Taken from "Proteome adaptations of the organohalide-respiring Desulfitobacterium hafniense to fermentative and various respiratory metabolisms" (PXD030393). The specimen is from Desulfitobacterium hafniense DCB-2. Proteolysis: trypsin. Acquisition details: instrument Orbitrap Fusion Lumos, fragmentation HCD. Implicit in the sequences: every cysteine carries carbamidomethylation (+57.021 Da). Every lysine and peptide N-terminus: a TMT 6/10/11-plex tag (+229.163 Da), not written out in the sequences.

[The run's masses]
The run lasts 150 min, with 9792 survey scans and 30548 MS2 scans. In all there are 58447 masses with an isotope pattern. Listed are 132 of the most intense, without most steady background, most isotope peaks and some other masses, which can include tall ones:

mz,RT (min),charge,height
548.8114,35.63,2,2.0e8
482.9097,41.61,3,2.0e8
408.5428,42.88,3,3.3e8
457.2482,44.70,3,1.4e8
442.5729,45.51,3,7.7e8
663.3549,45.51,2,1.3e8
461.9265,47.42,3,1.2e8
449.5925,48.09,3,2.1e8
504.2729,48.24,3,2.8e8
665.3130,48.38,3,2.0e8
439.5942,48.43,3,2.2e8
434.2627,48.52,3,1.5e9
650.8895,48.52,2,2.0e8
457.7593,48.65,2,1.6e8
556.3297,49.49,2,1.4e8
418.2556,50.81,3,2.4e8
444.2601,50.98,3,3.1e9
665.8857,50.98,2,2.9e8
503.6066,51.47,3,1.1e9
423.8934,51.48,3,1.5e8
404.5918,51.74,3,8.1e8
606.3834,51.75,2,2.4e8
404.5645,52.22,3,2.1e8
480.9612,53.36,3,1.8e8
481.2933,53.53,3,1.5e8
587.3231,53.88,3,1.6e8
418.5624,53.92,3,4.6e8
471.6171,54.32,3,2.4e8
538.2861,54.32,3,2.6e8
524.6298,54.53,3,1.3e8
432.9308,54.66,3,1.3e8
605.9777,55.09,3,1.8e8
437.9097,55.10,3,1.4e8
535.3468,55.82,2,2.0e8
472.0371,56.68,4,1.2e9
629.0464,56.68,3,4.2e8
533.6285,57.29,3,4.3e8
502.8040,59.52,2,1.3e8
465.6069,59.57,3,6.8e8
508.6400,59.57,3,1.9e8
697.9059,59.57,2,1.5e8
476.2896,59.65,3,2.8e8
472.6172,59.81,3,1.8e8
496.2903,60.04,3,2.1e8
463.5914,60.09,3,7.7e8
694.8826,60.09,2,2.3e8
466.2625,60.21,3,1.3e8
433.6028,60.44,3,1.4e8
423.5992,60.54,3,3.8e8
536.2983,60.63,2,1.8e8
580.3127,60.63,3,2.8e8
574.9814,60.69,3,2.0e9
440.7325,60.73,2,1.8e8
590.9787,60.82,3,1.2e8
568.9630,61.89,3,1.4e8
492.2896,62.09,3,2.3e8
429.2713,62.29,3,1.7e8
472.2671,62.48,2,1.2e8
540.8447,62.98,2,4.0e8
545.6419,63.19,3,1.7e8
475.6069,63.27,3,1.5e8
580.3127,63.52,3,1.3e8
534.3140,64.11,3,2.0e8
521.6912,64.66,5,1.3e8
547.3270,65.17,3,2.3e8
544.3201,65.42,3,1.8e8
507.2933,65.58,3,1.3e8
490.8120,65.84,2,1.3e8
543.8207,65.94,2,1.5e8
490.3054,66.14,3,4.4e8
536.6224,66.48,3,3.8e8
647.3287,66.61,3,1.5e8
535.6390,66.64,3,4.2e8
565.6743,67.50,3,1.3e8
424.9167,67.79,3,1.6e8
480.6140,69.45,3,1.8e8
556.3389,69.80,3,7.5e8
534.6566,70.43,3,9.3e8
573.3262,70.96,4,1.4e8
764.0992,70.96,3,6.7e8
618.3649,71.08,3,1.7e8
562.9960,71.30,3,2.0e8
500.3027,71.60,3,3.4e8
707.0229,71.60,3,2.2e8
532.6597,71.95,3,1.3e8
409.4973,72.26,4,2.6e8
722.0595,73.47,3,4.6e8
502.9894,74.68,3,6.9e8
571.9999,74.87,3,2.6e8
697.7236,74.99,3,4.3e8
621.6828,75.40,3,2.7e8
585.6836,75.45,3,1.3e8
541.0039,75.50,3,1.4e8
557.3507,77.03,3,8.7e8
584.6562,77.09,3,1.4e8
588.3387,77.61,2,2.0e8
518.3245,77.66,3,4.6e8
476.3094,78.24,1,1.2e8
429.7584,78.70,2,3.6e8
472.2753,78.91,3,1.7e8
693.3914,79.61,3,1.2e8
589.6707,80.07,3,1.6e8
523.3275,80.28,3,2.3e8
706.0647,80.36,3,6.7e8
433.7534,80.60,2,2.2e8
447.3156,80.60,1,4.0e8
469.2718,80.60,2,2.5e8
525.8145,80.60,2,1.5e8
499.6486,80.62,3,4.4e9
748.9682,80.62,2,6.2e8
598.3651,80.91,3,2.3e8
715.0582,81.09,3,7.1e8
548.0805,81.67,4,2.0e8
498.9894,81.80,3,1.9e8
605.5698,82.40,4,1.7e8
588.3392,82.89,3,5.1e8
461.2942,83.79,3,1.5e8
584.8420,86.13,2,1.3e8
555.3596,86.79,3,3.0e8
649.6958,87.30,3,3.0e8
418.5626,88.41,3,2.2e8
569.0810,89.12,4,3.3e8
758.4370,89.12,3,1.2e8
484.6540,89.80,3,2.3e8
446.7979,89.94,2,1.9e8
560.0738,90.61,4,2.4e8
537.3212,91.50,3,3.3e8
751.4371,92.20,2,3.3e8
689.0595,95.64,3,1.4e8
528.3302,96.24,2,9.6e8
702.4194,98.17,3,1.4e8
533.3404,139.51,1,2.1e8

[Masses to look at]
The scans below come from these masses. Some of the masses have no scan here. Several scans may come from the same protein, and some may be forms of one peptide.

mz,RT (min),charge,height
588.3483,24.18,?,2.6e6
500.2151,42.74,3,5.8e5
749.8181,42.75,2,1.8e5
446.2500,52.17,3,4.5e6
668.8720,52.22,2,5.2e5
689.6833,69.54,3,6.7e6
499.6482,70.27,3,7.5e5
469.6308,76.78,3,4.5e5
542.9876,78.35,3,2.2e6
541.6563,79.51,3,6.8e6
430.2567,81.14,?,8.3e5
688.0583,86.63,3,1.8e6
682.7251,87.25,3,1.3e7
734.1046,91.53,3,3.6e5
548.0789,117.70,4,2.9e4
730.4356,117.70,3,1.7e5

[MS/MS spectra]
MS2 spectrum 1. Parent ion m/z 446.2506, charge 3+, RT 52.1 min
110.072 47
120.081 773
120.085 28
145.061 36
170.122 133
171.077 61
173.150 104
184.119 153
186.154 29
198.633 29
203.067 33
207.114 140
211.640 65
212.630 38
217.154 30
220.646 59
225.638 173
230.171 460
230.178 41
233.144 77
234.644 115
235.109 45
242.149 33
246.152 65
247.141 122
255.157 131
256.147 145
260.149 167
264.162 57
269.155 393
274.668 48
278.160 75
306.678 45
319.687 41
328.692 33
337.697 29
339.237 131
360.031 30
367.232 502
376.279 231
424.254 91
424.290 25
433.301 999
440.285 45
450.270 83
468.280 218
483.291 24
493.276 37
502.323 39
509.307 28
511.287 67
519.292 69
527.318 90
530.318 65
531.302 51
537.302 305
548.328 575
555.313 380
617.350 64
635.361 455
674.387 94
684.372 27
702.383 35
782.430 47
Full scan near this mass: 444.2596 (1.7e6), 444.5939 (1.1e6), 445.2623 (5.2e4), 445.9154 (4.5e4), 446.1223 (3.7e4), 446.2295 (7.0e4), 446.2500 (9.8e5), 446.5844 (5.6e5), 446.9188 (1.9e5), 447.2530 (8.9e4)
Suggested sequence: HTSFSN[+0.9840]GK
Assignment confidence: confident, 99%
Protein: Nitrate reductase (napA, B8G227)
Peak labels: 110.072 is imm(H) | 120.081 is imm(F) | 184.119 is b(1)(2+) | 203.067 is internal SN[+0.9840] | 207.114 is internal SF-CO | 217.154 is y(2)(2+) | 225.638 is b(2)-H2O(2+) | 230.171 is cleaved tag | 234.644 is b(2)(2+) | 235.109 is internal SF | 269.155 is b(3)-H2O(2+) | 274.668 is y(3)(2+) | 278.160 is b(3)(2+) | 339.237 is a(1) | 367.232 is b(1) | 376.279 is y(1) | 433.301 is y(2) | 440.285 is a(2) | 450.270 is b(2)-H2O | 468.280 is b(2) | 527.318 is a(3) | 530.318 is y(3)-H2O | 531.302 is y(3)-NH3 | 537.302 is b(3)-H2O | 548.328 is y(3) | 555.313 is b(3) | 617.350 is y(4)-H2O | 635.361 is y(4) | 674.387 is a(4) | 684.372 is b(4)-H2O | 702.383 is b(4) | 782.430 is y(5)

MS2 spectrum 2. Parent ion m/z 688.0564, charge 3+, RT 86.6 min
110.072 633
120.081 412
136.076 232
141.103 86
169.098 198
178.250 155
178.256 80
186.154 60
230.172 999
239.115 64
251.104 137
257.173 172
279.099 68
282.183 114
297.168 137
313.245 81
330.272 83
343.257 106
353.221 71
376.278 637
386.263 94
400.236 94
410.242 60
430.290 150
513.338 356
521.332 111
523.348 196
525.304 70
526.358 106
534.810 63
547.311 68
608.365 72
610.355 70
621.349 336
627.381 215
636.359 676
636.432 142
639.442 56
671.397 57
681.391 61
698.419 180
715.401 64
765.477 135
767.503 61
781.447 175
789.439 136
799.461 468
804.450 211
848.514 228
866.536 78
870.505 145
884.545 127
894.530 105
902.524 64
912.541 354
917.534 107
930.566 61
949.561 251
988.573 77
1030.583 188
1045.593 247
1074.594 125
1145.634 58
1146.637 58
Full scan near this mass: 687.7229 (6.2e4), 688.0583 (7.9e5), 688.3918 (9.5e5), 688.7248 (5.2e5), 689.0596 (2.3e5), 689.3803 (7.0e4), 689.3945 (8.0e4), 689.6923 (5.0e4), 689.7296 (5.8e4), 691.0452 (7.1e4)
Suggested sequence: ISP[+15.9949]QAGLHTM[+15.9949]ELFK
Assignment confidence: likely, 70%
Protein: Nitrate reductase (napA, B8G227), if the peptide is right
Peak labels: 110.072 is imm(H) | 120.081 is imm(F) | 230.172 is cleaved tag | 343.257 is b(1) | 376.278 is y(1) | 430.290 is b(2) | 523.348 is y(2) | 525.304 is b(8)(2+) | 636.432 is y(3) | 671.397 is b(4) | 765.477 is y(4) | 781.447 is b(6)-H2O | 799.461 is b(6) | 848.514 is y(5)-CH4SO | 884.545 is a(7) | 894.530 is b(7)-H2O | 912.541 is b(7) | 949.561 is y(6)-CH4SO

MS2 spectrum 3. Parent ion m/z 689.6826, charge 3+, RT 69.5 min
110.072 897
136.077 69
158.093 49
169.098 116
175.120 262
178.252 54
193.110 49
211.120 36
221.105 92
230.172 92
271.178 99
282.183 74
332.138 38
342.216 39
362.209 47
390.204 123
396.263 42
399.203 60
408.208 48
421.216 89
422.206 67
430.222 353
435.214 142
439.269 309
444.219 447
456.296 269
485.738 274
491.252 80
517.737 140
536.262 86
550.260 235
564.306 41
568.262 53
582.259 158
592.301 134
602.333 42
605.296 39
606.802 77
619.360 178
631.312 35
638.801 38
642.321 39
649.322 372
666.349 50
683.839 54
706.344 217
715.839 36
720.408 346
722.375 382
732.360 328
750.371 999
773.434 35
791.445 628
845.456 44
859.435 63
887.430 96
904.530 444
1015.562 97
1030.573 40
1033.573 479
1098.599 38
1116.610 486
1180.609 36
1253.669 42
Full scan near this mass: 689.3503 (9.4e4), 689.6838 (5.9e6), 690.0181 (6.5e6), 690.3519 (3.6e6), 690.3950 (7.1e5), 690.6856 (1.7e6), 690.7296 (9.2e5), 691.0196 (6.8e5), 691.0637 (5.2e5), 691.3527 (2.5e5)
Suggested sequence: CTTGTHM[+15.9949]ELATYPALR
Assignment confidence: confident, 99%
Protein: Nitrate reductase (napA, B8G227)
Peak labels: 110.072 is imm(H) | 136.077 is imm(Y) | 158.093 is y(1)-NH3 | 169.098 is internal PA | 175.120 is y(1) | 230.172 is cleaved tag | 271.178 is y(2)-NH3 | 282.183 is internal PAL | 342.216 is y(3)-NH3 | 362.209 is a(1) | 390.204 is b(1) | 435.214 is b(6)-H2O(2+) | 439.269 is y(4)-NH3 | 444.219 is b(6)(2+) | 456.296 is y(4) | 491.252 is b(2) | 517.737 is b(7)(2+) | 564.306 is a(3) | 582.259 is b(8)(2+) | 592.301 is b(3) | 602.333 is y(5)-NH3 | 619.360 is y(5) | 631.312 is b(4)-H2O | 638.801 is b(9)(2+) | 649.322 is b(4) | 715.839 is b(11)-H2O(2+) | 720.408 is y(6) | 722.375 is a(5) | 732.360 is b(5)-H2O | 750.371 is b(5) | 773.434 is y(7)-H2O | 791.445 is y(7) | 859.435 is a(6) | 887.430 is b(6) | 904.530 is y(8) | 1015.562 is y(9)-H2O | 1033.573 is y(9) | 1116.610 is y(10)-CH4SO | 1180.609 is y(10) | 1253.669 is y(11)-CH4SO

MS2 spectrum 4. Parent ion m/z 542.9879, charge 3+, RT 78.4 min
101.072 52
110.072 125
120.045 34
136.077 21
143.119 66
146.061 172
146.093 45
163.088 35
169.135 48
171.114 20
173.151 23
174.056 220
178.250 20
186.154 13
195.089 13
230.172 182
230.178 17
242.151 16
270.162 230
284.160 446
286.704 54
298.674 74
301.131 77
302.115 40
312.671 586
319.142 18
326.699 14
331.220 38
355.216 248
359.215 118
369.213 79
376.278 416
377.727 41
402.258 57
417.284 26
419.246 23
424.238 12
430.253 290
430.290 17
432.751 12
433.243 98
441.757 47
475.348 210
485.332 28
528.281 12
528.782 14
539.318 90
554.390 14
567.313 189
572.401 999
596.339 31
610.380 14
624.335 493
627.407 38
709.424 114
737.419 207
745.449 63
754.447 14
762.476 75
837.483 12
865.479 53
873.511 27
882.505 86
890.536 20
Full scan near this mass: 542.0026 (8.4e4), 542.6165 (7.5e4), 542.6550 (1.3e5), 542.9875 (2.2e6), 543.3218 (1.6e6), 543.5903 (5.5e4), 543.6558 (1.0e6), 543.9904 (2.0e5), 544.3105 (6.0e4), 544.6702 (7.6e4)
Suggested sequence: EAHGIQW[+3.9949]PVK
Assignment confidence: probable, 90%
Protein: Nitrate reductase (napA, B8G227)
Peak labels: 101.072 is imm(Q) | 110.072 is imm(H) | 143.119 is internal GI-CO | 171.114 is internal GI | 195.089 is internal HG | 230.172 is cleaved tag | 242.151 is internal IQ | 284.160 is b(3)(2+) | 286.704 is y(3)(2+) | 312.671 is b(4)(2+) | 319.142 is internal QW[+3.9949] | 331.220 is a(1) | 359.215 is b(1) | 369.213 is b(5)(2+) | 376.278 is y(1) | 402.258 is a(2) | 424.238 is b(6)-H2O(2+) | 430.253 is b(2) | 433.243 is b(6)(2+) | 475.348 is y(2) | 528.281 is b(7)(2+) | 528.782 is b(7)(2+) 13C | 539.318 is a(3) | 554.390 is y(3)-H2O | 567.313 is b(3) | 572.401 is y(3) | 596.339 is a(4) | 624.335 is b(4) | 709.424 is a(5) | 737.419 is b(5) | 745.449 is y(4)-NH3 | 762.476 is y(4) | 837.483 is a(6) | 865.479 is b(6) | 873.511 is y(5)-NH3 | 890.536 is y(5)

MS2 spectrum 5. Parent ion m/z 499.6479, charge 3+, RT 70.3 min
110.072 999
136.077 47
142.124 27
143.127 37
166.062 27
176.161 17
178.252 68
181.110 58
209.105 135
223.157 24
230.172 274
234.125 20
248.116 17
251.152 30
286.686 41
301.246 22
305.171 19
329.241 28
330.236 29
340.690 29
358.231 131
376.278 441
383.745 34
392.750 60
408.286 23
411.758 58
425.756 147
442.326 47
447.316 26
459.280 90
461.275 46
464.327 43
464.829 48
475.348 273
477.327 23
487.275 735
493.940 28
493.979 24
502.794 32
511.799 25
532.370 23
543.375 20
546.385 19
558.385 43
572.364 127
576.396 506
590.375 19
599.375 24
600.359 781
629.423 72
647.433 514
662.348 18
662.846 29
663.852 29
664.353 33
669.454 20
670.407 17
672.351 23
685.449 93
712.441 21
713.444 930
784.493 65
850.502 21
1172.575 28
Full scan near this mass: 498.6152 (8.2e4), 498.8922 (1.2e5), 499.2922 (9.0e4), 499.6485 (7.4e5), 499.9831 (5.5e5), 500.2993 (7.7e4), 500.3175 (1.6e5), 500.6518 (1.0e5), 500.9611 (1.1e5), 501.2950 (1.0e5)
Suggested sequence: QEILHATVK
Assignment confidence: confident, 99%
Protein: L-lactate permease (Dhaf_0268, B8G0R7)
Peak labels: 110.072 is imm(H) | 181.110 is internal HA-CO | 209.105 is internal HA | 223.157 is internal LH-CO | 230.172 is cleaved tag | 251.152 is internal LH | 330.236 is a(1) | 358.231 is b(1) | 376.278 is y(1) | 383.745 is y(5)-H2O(2+) | 392.750 is y(5)(2+) | 425.756 is b(5)(2+) | 459.280 is a(2) | 461.275 is b(6)(2+) | 475.348 is y(2) | 487.275 is b(2) | 502.794 is b(7)-H2O(2+) | 511.799 is b(7)(2+) | 558.385 is y(3)-H2O | 572.364 is a(3) | 576.396 is y(3) | 600.359 is b(3) | 629.423 is y(4)-H2O | 647.433 is y(4) | 685.449 is a(4) | 713.444 is b(4) | 784.493 is y(5) | 850.502 is b(5)

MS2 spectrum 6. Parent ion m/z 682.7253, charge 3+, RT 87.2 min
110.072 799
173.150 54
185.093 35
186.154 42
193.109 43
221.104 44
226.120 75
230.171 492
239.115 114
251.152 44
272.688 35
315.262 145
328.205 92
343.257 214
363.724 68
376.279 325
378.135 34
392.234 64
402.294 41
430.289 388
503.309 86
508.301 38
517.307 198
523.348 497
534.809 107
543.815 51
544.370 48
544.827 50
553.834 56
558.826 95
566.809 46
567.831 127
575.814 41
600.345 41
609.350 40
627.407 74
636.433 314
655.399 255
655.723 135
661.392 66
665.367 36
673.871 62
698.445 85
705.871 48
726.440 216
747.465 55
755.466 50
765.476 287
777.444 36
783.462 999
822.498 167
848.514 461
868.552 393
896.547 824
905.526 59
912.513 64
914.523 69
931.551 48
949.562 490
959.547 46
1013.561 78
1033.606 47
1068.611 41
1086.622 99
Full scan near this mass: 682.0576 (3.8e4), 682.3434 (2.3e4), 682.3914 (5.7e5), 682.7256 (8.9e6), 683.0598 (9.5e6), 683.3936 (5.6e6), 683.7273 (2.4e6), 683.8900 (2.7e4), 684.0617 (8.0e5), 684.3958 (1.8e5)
Suggested sequence: ISPQAGLHTM[+15.9949]ELFK
Assignment confidence: confident, 99%
Protein: Nitrate reductase (napA, B8G227)
Peak labels: 110.072 is imm(H) | 185.093 is internal SP | 221.104 is internal HT-H2O | 226.120 is internal PQ | 230.171 is cleaved tag | 239.115 is internal HT | 251.152 is internal LH | 315.262 is a(1) | 343.257 is b(1) | 376.279 is y(1) | 378.135 is internal TM[+15.9949]E | 402.294 is a(2) | 430.289 is b(2) | 508.301 is b(8)-H2O(2+) | 517.307 is b(8)(2+) | 523.348 is y(2) | 543.815 is y(7)-CH4SO(2+) | 558.826 is b(9)-H2O(2+) | 566.809 is y(7)-H2O(2+) | 567.831 is b(9)(2+) | 575.814 is y(7)(2+) | 627.407 is a(4) | 636.433 is y(3) | 655.399 is b(4) | 661.392 is precursor-CH4SO(3+) | 698.445 is a(5) | 705.871 is b(11)(2+) | 726.440 is b(5) | 747.465 is y(4)-H2O | 755.466 is a(6) | 765.476 is y(4) | 783.462 is b(6) | 848.514 is y(5)-CH4SO | 868.552 is a(7) | 896.547 is b(7) | 912.513 is y(5) | 949.562 is y(6)-CH4SO | 1013.561 is y(6) | 1033.606 is b(8) | 1086.622 is y(7)-CH4SO

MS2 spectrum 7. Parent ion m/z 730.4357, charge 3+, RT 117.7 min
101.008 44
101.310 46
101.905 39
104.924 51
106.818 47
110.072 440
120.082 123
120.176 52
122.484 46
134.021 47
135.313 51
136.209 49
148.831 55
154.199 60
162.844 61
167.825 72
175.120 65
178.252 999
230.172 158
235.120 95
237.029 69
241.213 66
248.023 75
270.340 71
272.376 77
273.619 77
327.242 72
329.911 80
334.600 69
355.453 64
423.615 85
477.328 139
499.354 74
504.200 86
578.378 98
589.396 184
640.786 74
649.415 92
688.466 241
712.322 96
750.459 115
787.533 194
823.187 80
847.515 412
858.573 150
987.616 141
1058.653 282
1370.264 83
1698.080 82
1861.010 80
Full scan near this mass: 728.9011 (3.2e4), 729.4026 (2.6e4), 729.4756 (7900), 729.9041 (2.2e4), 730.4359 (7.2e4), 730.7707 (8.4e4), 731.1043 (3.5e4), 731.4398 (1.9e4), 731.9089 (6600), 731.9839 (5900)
Suggested sequence: VFLVVAEAFHPTATTK
Assignment confidence: confident, 99%
Protein: Nitrate reductase (napA, B8G227)
Peak labels: 110.072 is imm(H) | 120.082 is imm(F) | 230.172 is cleaved tag | 235.120 is internal HP | 477.328 is y(2) | 578.378 is y(3) | 589.396 is b(3) | 649.415 is y(4) | 688.466 is b(4) | 750.459 is y(5) | 787.533 is b(5) | 847.515 is y(6) | 858.573 is b(6) | 987.616 is b(7) | 1058.653 is b(8)

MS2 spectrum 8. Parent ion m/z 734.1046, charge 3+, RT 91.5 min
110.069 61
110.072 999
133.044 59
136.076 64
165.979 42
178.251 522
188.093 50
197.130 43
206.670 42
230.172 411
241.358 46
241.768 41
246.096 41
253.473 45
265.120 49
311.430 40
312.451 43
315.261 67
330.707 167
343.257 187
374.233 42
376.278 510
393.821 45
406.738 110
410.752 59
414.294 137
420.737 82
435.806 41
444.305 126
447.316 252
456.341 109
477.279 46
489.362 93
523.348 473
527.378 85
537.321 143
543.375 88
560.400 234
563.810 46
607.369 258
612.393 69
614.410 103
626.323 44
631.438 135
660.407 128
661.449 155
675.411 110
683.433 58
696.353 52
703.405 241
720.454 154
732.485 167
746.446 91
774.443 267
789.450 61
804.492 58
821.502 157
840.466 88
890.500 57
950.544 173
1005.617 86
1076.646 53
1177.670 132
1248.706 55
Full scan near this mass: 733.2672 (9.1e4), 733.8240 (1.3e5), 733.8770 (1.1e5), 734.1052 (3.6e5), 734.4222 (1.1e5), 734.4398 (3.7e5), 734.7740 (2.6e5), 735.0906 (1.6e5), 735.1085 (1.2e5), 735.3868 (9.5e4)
Suggested sequence: no confident match

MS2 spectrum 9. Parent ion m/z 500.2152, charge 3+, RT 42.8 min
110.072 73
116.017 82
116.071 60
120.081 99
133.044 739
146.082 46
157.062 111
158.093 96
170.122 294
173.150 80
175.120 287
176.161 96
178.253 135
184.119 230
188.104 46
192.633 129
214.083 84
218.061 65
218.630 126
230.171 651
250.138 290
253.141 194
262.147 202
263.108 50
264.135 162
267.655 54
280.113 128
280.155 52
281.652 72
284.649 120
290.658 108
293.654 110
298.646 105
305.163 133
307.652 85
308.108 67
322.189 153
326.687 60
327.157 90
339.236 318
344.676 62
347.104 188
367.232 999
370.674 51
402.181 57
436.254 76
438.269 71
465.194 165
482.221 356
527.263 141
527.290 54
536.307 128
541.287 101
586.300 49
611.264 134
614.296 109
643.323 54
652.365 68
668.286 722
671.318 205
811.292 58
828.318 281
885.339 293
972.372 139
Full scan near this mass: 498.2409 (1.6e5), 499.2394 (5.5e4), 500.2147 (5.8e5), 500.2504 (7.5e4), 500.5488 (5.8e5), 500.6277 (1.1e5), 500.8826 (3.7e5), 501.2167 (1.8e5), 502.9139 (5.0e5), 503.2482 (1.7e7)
Suggested sequence: HCSGCGECFR
Assignment confidence: confident, 99%
Protein: ATP:corrinoid adenosyltransferase BtuR/CobO/CobP (Dhaf_1307, B8G245)
Peak labels: 110.072 is imm(H) | 120.081 is imm(F) | 133.044 is imm(C(cam)) | 158.093 is y(1)-NH3 | 175.120 is y(1) | 184.119 is b(1)(2+) | 218.061 is internal GC | 230.171 is cleaved tag | 264.135 is b(2)(2+) | 280.113 is internal CF-CO | 298.646 is b(3)-H2O(2+) | 305.163 is y(2)-NH3 | 307.652 is b(3)(2+) | 308.108 is internal CF | 322.189 is y(2) | 327.157 is b(4)-H2O(2+) | 339.236 is a(1) | 347.104 is internal CGE | 367.232 is b(1) | 465.194 is y(3)-NH3 | 482.221 is y(3) | 527.263 is b(2) | 586.300 is a(3) | 611.264 is y(4) | 614.296 is b(3) | 643.323 is a(4) | 668.286 is y(5) | 671.318 is b(4) | 811.292 is y(6)-NH3 | 828.318 is y(6) | 885.339 is y(7) | 972.372 is y(8)

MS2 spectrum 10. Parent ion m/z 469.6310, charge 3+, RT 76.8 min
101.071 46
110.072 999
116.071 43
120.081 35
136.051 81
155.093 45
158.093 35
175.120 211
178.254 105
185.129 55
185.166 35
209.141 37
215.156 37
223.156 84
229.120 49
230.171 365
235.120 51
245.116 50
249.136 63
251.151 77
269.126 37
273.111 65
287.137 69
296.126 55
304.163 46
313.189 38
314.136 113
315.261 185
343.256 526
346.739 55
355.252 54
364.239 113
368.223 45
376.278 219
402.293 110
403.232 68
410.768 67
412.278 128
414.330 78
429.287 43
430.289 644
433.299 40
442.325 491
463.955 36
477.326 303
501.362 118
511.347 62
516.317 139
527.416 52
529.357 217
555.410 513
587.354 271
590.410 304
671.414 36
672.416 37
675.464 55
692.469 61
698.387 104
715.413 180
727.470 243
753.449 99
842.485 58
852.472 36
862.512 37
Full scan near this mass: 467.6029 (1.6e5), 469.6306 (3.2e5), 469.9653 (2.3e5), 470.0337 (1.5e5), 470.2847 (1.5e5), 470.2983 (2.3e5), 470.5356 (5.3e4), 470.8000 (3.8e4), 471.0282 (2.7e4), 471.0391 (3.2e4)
Suggested sequence: LVLHQALVER
Assignment confidence: confident, 99%
Protein: tRNA uridine 5-carboxymethylaminomethyl modification enzyme MnmG (mnmG, B8G0L2)
Peak labels: 101.071 is imm(Q) | 110.072 is imm(H) | 158.093 is y(1)-NH3 | 175.120 is y(1) | 185.129 is internal AL | 223.156 is internal LH-CO | 229.120 is internal VE | 230.171 is cleaved tag | 251.151 is internal LH | 287.137 is y(2)-NH3 | 304.163 is y(2) | 313.189 is internal QAL | 315.261 is a(1) | 343.256 is b(1) | 346.739 is b(4)(2+) | 403.232 is y(3) | 410.768 is b(5)(2+) | 414.330 is a(2) | 442.325 is b(2) | 463.955 is precursor-NH3(3+) | 516.317 is y(4) | 527.416 is a(3) | 555.410 is b(3) | 587.354 is y(5) | 692.469 is b(4) | 698.387 is y(6)-NH3 | 715.413 is y(6) | 852.472 is y(7)

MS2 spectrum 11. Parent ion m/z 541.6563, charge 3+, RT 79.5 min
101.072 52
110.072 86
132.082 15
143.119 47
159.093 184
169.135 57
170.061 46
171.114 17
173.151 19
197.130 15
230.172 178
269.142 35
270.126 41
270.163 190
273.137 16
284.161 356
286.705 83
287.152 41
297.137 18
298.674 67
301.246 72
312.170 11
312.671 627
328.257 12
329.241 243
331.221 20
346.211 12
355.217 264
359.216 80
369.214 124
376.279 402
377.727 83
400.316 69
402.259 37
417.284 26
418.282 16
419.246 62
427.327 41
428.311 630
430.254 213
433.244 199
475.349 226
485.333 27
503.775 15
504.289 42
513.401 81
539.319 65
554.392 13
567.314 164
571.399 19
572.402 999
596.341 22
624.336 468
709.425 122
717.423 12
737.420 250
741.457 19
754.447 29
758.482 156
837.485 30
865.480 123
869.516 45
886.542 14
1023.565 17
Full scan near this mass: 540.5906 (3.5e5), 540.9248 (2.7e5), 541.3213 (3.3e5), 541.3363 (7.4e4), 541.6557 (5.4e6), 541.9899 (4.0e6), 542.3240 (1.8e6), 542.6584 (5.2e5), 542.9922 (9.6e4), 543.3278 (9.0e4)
Compared with scan 4, the neutral mass is about 3.99 Da lighter. Recurring here: that scan's b(5), b(5)(2+), b(6), b(6)(2+), y(1), y(2), y(3) and y(3)(2+). Shifted by that mass: scan 4's y(4) to 758.482, y(5) to 886.542.
Suggested sequence: EAHGIQWPVK
Assignment confidence: confident, 99%
Protein: Nitrate reductase (napA, B8G227)
Peak labels: 101.072 is imm(Q) | 110.072 is imm(H) | 143.119 is internal GI-CO | 159.093 is imm(W) | 169.135 is internal PV-CO | 171.114 is internal GI | 197.130 is internal PV | 230.172 is cleaved tag | 284.161 is b(3)(2+) | 286.705 is y(3)(2+) | 312.671 is b(4)(2+) | 331.221 is a(1) | 359.216 is b(1) | 369.214 is b(5)(2+) | 376.279 is y(1) | 402.259 is a(2) | 430.254 is b(2) | 433.244 is b(6)(2+) | 475.349 is y(2) | 539.319 is a(3) | 554.392 is y(3)-H2O | 567.314 is b(3) | 572.402 is y(3) | 596.341 is a(4) | 624.336 is b(4) | 709.425 is a(5) | 737.420 is b(5) | 741.457 is y(4)-NH3 | 758.482 is y(4) | 837.485 is a(6) | 865.480 is b(6) | 869.516 is y(5)-NH3 | 886.542 is y(5)

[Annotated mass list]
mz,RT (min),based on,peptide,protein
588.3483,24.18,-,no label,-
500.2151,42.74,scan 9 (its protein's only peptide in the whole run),HCSGCGECFR,ATP:corrinoid adenosyltransferase BtuR/CobO/CobP (B8G245) (rests on one peptide)
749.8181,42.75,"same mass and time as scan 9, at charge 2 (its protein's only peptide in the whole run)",HCSGCGECFR,ATP:corrinoid adenosyltransferase BtuR/CobO/CobP (B8G245) (rests on one peptide)
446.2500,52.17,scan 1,HTSFSN[+0.9840]GK,napA
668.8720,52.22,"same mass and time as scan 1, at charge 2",HTSFSN[+0.9840]GK,napA
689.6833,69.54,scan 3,CTTGTHM[+15.9949]ELATYPALR,napA
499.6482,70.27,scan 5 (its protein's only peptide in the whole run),QEILHATVK,L-lactate permease (B8G0R7) (rests on one peptide)
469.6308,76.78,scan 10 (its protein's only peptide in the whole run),LVLHQALVER,mnmG (rests on one peptide)
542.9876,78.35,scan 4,EAHGIQW[+3.9949]PVK,napA
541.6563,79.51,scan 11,EAHGIQWPVK,napA
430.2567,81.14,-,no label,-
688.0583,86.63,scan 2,ISP[+15.9949]QAGLHTM[+15.9949]ELFK (uncertain),"napA, if the peptide is right"
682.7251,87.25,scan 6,ISPQAGLHTM[+15.9949]ELFK,napA
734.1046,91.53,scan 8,no label,-
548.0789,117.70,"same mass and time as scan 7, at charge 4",VFLVVAEAFHPTATTK,napA
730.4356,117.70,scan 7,VFLVVAEAFHPTATTK,napA

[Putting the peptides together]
- Scans 1, 3, 4, 6, 7 and 11: 5 peptides of Nitrate reductase (napA, B8G227). These scans cover residues 291-298, 430-443, 477-492 and 565-590 of its 758 residues. Scan 2 may belong here too.